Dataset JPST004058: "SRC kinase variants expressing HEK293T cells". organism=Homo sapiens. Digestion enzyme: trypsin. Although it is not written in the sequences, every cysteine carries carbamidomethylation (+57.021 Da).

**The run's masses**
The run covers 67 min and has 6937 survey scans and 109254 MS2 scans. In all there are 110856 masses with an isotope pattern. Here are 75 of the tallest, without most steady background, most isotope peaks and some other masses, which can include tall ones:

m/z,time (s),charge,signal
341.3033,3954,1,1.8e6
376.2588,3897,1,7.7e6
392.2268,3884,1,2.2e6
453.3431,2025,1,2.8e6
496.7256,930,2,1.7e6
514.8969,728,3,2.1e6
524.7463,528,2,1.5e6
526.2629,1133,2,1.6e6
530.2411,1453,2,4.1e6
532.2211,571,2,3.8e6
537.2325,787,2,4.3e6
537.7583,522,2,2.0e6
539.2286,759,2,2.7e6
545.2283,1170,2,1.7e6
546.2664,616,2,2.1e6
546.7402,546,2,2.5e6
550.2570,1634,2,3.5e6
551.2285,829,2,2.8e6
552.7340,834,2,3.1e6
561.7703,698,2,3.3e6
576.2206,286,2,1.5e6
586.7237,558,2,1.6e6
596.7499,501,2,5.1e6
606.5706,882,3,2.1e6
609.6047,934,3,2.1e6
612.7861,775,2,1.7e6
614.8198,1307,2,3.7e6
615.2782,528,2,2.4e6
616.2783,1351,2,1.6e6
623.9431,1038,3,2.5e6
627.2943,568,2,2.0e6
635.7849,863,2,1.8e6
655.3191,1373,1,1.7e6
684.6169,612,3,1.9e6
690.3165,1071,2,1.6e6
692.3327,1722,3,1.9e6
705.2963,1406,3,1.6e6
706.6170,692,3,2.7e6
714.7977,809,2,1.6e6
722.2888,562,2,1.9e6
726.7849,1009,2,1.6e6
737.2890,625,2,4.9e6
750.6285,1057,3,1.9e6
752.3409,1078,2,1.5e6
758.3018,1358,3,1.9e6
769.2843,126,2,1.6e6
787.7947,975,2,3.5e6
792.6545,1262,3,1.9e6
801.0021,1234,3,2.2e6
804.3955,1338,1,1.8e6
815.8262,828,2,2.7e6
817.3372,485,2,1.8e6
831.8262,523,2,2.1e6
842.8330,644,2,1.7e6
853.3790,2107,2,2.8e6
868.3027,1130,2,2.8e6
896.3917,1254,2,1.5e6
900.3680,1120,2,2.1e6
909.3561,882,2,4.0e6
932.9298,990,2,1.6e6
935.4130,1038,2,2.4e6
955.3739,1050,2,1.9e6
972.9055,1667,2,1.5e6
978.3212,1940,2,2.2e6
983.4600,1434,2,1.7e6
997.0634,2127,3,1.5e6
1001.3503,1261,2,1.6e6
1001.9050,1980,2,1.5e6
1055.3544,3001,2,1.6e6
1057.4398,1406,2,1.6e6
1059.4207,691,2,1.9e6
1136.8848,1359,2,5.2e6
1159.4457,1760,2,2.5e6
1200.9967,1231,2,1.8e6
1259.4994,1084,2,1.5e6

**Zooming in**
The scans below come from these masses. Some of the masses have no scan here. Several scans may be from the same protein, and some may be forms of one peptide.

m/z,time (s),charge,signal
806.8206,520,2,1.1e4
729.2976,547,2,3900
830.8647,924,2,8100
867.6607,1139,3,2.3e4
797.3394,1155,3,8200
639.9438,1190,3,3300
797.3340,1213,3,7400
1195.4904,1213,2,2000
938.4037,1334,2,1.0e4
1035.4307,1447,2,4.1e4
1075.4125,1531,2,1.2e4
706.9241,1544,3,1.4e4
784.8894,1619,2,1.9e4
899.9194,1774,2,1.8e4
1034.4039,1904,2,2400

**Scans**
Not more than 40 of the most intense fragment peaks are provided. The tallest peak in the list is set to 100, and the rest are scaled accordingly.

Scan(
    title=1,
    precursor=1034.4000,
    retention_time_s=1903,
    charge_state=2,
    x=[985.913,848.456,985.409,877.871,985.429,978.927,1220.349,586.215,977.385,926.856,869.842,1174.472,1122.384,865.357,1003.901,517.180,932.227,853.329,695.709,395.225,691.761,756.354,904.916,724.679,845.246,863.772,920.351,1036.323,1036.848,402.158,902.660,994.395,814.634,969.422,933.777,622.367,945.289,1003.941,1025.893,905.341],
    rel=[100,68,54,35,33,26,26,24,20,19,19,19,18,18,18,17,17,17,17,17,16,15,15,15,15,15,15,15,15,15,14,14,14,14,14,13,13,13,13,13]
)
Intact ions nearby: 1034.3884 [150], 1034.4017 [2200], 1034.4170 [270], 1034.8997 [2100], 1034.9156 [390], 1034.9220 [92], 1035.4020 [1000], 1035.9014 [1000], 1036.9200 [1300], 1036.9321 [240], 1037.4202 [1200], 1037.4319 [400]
Assigned peaks: y3 = 395.225, b4 = 402.158, b5 = 517.180, b6-98 = 586.215, y5 = 622.367, y7 = 848.456, y17-98(2+) = 877.871, y17(2+) = 926.856, parent-98(2+) = 985.409, parent-98(2+) 13C = 985.913, parent-17(2+) = 1025.893, b12-98 = 1122.384, b12 = 1220.349
First choice: SQDADS[+79.9663]PGSS[+79.9663]GAPENLTFK [55%]; alternatively SQDADS[+79.9663]PGS[+79.9663]SGAPENLTFK [25%]; alternatively SQDADSPGS[+79.9663]S[+79.9663]GAPENLTFK [5%]
The peaks do not settle the modification site.

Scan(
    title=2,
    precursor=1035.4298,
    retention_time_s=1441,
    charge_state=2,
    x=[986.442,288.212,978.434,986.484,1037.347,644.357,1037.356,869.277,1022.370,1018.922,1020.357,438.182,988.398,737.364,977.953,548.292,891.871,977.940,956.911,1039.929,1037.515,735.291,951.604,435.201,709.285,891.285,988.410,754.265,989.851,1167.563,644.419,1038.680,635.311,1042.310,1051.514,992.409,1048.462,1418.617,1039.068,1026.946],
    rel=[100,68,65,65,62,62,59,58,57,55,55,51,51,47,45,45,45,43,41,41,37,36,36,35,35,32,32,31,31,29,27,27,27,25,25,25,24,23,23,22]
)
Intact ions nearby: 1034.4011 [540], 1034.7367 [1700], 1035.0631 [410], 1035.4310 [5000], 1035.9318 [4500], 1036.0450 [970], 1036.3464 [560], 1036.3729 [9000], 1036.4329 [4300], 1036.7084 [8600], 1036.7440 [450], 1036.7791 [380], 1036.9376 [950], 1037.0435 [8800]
Assigned peaks: y3 = 435.201, y4 = 548.292, y5 = 635.311, b8-98 = 709.285, parent-98(2+) = 986.442, y9 = 1051.514
First choice: S[+79.9663]EAGHASSPDSEVTSLCQK [60%]; alternatively SEAGHAS[+79.9663]SPDSEVTSLCQK [20%]; alternatively SEAGHASS[+79.9663]PDSEVTSLCQK [10%]
The peaks do not settle the modification site.

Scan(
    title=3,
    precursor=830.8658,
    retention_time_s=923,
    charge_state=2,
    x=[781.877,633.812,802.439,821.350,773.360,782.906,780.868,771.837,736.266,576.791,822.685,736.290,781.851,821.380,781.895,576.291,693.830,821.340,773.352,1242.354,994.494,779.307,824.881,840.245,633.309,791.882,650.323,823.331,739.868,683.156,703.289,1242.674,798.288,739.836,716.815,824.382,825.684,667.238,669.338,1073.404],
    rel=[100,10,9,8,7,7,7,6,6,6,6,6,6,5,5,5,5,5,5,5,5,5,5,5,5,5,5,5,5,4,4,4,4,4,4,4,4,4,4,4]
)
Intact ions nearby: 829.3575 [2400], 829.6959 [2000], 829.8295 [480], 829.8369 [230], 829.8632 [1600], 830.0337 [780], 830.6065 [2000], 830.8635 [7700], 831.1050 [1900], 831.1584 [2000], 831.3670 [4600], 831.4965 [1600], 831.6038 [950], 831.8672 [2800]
Assigned peaks: y12(2+) = 633.309, y6 = 650.323, b5 = 667.238, y13(2+) = 716.815, parent-98(2+) = 781.877, y10 = 994.494
First choice: LDS[+79.9663]DRVSSASSTAER [80%]

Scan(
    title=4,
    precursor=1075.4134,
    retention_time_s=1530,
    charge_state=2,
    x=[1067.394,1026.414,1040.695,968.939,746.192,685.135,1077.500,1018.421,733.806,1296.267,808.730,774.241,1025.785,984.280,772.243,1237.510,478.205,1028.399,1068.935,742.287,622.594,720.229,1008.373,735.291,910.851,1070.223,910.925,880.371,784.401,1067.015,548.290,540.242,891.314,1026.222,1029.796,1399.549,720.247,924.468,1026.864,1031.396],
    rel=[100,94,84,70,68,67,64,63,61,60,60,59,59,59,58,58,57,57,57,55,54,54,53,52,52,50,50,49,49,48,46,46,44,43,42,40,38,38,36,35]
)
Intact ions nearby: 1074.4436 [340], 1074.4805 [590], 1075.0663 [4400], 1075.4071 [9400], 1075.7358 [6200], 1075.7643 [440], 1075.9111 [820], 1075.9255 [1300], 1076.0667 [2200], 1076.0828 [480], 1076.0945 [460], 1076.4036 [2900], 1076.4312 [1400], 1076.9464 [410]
Assigned peaks: y4 = 548.290, b7 = 720.229, b9 = 984.280, parent-98(2+) = 1026.414
First choice: S[+79.9663]EAGHASS[+79.9663]PDSEVTSLCQK [20%]; alternatively S[+79.9663]EAGHASSPDS[+79.9663]EVTSLCQK [10%]; alternatively S[+79.9663]EAGHASSPDSEVTS[+79.9663]LCQK [10%]; alternatively S[+79.9663]EAGHAS[+79.9663]SPDSEVTSLCQK [10%]
The peaks do not settle the modification site.

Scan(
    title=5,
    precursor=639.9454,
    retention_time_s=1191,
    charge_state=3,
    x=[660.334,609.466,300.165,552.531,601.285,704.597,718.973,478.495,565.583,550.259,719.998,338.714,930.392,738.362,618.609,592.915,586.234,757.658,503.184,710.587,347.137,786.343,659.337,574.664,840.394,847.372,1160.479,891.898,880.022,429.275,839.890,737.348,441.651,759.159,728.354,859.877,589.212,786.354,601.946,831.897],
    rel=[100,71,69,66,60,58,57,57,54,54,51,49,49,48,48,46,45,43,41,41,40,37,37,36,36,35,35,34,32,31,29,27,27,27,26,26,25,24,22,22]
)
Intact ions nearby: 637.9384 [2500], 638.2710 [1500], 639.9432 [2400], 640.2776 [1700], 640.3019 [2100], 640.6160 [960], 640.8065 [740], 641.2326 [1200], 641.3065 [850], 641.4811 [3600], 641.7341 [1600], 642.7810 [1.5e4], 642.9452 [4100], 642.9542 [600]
Assigned peaks: b4 = 347.137, b6-98 = 503.184, parent-64(3+) = 618.609, y12(2+) = 659.337, y14-98(2+) = 737.348, y14(2+) = 786.343, y15(2+) = 859.877
First choice: AAGM[+15.9949]SS[+79.9663]PGAQSHPEELPR [50%]

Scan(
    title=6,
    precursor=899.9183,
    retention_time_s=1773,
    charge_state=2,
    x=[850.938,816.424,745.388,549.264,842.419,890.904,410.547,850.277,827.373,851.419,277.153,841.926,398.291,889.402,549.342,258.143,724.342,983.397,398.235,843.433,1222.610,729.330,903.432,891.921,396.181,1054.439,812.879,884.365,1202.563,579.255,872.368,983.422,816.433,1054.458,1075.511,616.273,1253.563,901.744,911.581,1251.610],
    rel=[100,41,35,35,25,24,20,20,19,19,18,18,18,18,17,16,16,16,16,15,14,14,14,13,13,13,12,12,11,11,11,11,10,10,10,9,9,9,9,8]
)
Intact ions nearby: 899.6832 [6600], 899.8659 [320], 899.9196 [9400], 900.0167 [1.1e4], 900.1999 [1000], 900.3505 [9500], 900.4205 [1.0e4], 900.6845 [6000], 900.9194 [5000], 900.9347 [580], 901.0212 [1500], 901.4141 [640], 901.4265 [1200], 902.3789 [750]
Assigned peaks: y2-18 = 258.143, b4-98 = 398.235, y4 = 549.264, b5-18 = 579.255, y6 = 745.388, y7 = 816.424, parent-98(2+) = 850.938, parent-18(2+) = 890.904, b8 = 983.397, b9 = 1054.439, y10 = 1202.563
First choice: KS[+79.9663]SLTQEEAPVSWEK [40%]; alternatively KSS[+79.9663]LTQEEAPVSWEK [35%]; alternatively KSSLT[+79.9663]QEEAPVSWEK [15%]
The peaks do not settle the modification site.

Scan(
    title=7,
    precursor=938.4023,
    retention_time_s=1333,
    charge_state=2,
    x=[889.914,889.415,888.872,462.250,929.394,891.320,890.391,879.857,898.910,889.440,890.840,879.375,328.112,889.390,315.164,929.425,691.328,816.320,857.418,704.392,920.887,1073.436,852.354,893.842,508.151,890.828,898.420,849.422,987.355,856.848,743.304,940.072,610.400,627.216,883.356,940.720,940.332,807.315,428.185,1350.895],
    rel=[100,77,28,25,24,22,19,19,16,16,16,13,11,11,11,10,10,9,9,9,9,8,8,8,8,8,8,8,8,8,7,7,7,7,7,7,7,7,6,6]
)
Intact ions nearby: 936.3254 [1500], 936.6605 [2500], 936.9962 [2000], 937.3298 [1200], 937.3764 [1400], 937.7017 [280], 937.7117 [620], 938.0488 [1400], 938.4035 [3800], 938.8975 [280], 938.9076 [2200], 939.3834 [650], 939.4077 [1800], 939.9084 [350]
Assigned peaks: b4-98 = 428.185, y4 = 462.250, b4-18 = 508.151, b5 = 627.216, y6 = 704.392, b15-17(2+) = 807.315, b16-17(2+) = 856.848, parent-98(2+) = 889.415, parent-98(2+) 13C = 889.914, parent-18(2+) = 929.394
First choice: RS[+79.9663]SDTSGNEASEIESVK [45%]; alternatively RSS[+79.9663]DTSGNEASEIESVK [35%]
The peaks do not settle the modification site.

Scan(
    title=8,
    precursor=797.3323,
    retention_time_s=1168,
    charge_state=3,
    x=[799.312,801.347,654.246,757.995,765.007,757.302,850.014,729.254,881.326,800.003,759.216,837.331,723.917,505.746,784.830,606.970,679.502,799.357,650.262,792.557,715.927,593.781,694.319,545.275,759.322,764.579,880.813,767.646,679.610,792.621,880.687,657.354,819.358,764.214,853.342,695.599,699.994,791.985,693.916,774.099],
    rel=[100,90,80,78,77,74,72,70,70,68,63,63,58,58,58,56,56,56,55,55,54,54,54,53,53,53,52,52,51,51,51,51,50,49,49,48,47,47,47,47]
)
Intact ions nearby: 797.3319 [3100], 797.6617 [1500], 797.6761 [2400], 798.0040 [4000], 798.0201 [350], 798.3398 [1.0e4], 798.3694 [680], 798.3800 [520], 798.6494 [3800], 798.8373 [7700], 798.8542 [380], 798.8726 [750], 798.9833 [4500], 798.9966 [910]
Assigned peaks: y7 = 657.354
First choice: RESISPQPADS[+79.9663]ACSS[+79.9663]PAPSTGK [20%]; alternatively RESIS[+79.9663]PQPADSACSS[+79.9663]PAPSTGK [15%]; alternatively RESISPQPADSACS[+79.9663]S[+79.9663]PAPSTGK [5%]
The peaks do not settle the modification site.

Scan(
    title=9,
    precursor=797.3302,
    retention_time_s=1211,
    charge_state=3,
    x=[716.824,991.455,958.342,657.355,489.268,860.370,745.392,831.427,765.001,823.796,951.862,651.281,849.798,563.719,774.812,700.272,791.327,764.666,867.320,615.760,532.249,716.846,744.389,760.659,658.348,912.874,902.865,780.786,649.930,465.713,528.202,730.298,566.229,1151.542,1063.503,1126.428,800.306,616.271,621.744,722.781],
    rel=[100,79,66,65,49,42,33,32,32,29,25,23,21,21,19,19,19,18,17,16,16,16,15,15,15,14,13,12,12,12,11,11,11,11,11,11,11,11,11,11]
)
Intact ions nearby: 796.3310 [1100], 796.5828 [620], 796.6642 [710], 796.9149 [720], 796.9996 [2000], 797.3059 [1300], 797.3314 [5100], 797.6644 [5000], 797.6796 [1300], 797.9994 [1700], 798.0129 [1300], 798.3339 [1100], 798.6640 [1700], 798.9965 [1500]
Assigned peaks: y5 = 489.268, b8(2+) = 528.202, b9(2+) = 563.719, b4 = 566.229, b11-98(2+) = 615.760, b12-98(2+) = 651.281, y7 = 657.355, b12(2+) = 700.272, y15(2+) = 716.824, y8 = 744.389, parent-98(3+) = 764.666, parent-98(3+) 13C = 765.001, b14-98(2+) = 774.812, parent-18(3+) = 791.327, b14(2+) = 823.796, y9 = 831.427, b7-98 = 860.370, b15(2+) = 867.320, y18(2+) = 912.874, b7 = 958.342, y10 = 991.455, b9 = 1126.428
First choice: RES[+79.9663]IS[+79.9663]PQPADSACSSPAPSTGK [90%]

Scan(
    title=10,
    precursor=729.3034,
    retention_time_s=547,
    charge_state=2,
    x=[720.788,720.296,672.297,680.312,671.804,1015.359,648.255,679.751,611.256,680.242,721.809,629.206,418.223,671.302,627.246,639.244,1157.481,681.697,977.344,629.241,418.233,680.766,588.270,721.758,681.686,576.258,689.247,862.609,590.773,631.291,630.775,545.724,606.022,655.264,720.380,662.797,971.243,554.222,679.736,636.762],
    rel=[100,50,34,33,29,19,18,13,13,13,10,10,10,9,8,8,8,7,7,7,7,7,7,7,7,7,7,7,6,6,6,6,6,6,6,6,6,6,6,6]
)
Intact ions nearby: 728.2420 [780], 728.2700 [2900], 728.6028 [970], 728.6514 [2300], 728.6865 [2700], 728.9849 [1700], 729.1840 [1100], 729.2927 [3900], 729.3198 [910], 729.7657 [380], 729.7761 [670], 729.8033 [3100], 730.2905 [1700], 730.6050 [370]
Assigned peaks: b6-17 = 629.206, y10(2+) = 636.762, parent-98(2+) = 680.312, parent-18(2+) = 720.296, parent-17(2+) = 720.788, y9 = 1157.481
First choice: QGDEESENS[+79.9663]VKR [55%]

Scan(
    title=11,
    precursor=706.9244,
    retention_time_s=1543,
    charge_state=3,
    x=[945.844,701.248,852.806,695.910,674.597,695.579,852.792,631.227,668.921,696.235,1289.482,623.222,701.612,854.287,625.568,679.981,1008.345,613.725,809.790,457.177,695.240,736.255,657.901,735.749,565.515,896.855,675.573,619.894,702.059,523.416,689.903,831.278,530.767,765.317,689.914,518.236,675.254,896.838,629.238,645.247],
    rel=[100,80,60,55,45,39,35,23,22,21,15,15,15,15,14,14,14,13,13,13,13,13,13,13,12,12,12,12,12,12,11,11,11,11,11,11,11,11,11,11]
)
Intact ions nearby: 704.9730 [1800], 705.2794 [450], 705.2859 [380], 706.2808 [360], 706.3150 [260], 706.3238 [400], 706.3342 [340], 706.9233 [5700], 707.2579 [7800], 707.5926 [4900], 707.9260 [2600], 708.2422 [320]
Assigned peaks: y11-98(2+) = 629.238, parent-17(3+) = 701.248, y12(2+) = 735.749, y12(2+) 13C = 736.255, y7 = 831.278, y14(2+) = 852.806, y15-98(2+) = 896.855, y15(2+) = 945.844
First choice: NNWSFDHEEES[+79.9663]EGDTDK [75%]; alternatively NNWSFDHEEESEGDT[+79.9663]DK [15%]
The peaks do not settle the modification site.

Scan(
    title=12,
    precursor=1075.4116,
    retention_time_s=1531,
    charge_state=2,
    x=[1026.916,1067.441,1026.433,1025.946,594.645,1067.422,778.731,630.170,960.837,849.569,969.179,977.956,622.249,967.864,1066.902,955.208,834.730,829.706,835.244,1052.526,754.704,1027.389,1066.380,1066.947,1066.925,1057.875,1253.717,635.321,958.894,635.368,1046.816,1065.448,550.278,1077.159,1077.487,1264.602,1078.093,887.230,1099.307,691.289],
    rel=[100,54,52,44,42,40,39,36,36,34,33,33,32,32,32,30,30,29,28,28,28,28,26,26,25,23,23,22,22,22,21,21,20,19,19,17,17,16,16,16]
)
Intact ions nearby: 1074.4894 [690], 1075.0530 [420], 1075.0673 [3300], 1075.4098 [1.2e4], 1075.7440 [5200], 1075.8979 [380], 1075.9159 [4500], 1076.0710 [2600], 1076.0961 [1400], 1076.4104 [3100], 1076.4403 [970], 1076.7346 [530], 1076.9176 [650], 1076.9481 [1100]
Assigned peaks: b7-98 = 622.249, y5 = 635.321, b8 = 887.230, parent-98(2+) = 1026.433, parent-17(2+) = 1066.902, b10 = 1099.307
First choice: S[+79.9663]EAGHASS[+79.9663]PDSEVTSLCQK [35%]; alternatively S[+79.9663]EAGHAS[+79.9663]SPDSEVTSLCQK [10%]; alternatively SEAGHAS[+79.9663]S[+79.9663]PDSEVTSLCQK [5%]
The peaks do not settle the modification site.

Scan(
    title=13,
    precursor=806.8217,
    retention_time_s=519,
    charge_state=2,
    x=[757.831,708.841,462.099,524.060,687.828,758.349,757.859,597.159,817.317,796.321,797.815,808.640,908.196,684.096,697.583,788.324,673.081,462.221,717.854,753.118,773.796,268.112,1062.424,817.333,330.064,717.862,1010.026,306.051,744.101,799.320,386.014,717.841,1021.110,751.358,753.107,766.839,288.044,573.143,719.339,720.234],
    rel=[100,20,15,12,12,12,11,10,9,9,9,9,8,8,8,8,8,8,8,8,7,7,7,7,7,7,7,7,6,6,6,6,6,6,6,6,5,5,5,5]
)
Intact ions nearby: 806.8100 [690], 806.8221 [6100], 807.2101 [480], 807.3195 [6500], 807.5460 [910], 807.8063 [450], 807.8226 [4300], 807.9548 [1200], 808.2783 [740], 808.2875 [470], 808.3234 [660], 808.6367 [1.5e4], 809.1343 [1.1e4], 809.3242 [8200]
Assigned peaks: y6-98 = 719.339, parent-98(2+) = 757.831, b7 = 796.321, parent-18(2+) = 797.815, y6-18 = 799.320, y6 = 817.317
First choice: SGS[+79.9663]RGRDS[+79.9663]PYQSR [15%]; alternatively SGS[+79.9663]RGRDSPYQS[+79.9663]R [15%]; alternatively S[+79.9663]GSRGRDS[+79.9663]PYQSR [10%]; alternatively S[+79.9663]GSRGRDSPYQS[+79.9663]R [10%]
The peaks do not settle the modification site.

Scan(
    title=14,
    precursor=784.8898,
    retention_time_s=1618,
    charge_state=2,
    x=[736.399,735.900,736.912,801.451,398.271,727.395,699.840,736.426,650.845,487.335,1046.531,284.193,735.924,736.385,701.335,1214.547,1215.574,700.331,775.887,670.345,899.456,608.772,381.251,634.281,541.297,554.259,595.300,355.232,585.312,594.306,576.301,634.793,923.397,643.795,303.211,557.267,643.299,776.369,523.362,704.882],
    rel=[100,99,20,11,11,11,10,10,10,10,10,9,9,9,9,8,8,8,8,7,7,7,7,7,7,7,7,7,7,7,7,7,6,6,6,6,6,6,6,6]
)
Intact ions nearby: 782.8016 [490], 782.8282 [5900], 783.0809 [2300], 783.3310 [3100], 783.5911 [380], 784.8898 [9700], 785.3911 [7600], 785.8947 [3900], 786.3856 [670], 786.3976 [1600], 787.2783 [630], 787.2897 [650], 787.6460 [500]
Assigned peaks: b3 = 284.193, y2 = 303.211, b4 = 355.232, y4 = 487.335, b6 = 541.297, y12-98(2+) = 594.306, y12-18(2+) = 634.281, y12(2+) = 643.299, y12(2+) 13C = 643.795, y13-98(2+) = 650.845, b7 = 670.345, y13(2+) = 699.840, parent-98(2+) = 735.900, parent-98(2+) 13C = 736.399, parent-18(2+) = 775.887, parent-17(2+) = 776.369, y8-98 = 801.451, y11 = 1214.547
First choice: GILAADESTGS[+79.9663]IAKR [55%]; alternatively GILAADES[+79.9663]TGSIAKR [25%]; alternatively GILAADEST[+79.9663]GSIAKR [20%]
The peaks do not settle the modification site.

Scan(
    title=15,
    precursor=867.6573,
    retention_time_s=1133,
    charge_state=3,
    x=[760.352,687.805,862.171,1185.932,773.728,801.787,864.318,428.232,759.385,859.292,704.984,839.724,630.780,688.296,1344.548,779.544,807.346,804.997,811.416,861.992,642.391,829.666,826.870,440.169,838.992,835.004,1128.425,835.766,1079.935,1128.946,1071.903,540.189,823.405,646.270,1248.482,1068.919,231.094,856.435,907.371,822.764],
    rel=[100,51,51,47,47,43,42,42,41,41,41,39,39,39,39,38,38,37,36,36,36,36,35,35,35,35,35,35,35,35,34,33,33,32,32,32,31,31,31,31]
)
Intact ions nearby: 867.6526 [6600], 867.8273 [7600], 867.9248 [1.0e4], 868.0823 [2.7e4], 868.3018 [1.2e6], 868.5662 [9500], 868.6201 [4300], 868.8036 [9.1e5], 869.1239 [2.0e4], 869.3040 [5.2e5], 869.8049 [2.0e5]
Assigned peaks: b2 = 231.094, parent-98(3+) = 835.004, parent-17(3+) = 861.992, y20(2+) = 1128.425, y21(2+) = 1185.932
First choice: TEDGGEFEEGASENNAKES[+79.9663]S[+79.9663]PEK [40%]; alternatively TEDGGEFEEGAS[+79.9663]ENNAKESS[+79.9663]PEK [15%]
The peaks do not settle the modification site.

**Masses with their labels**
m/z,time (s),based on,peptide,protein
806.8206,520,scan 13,SGS[+79.9663]RGRDS[+79.9663]PYQSR (only a guess),"SRSF9, if the peptide is right"
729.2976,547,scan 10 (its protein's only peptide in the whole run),QGDEESENS[+79.9663]VKR (uncertain),"ADCY9, if the peptide is right (rests on one peptide)"
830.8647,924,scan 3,LDS[+79.9663]DRVSSASSTAER (uncertain),"AFDN, if the peptide is right"
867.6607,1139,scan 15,TEDGGEFEEGASENNAKES[+79.9663]S[+79.9663]PEK (only a guess),"HTATSF1, if the peptide is right"
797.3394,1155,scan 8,RESISPQPADS[+79.9663]ACSS[+79.9663]PAPSTGK (only a guess),"SENP6, if the peptide is right"
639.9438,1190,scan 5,AAGM[+15.9949]SS[+79.9663]PGAQSHPEELPR (uncertain),"MYO9B, if the peptide is right"
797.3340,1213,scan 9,RES[+79.9663]IS[+79.9663]PQPADSACSSPAPSTGK,SENP6
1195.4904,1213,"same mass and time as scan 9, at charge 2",RES[+79.9663]IS[+79.9663]PQPADSACSSPAPSTGK,SENP6
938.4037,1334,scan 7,RS[+79.9663]SDTSGNEASEIESVK (only a guess),"CENPU, if the peptide is right"
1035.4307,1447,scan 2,S[+79.9663]EAGHASSPDSEVTSLCQK (site uncertain),ZCCHC8
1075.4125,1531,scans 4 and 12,S[+79.9663]EAGHASS[+79.9663]PDSEVTSLCQK (only a guess),"ZCCHC8, if the peptide is right"
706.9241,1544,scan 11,NNWSFDHEEES[+79.9663]EGDTDK (site uncertain),SENP6
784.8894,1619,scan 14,GILAADESTGS[+79.9663]IAKR (site uncertain),ALDOA
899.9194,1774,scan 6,KS[+79.9663]SLTQEEAPVSWEK (site uncertain),ASXL2
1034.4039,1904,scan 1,SQDADS[+79.9663]PGSS[+79.9663]GAPENLTFK (site uncertain),AFDN

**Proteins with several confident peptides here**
- Scans 9 and 11: 2 peptides of Sentrin-specific protease 6 (SENP6, Q9GZR1). These scans cover residues 32-48 and 348-369 of its 1112 residues. Scan 8 may belong here too.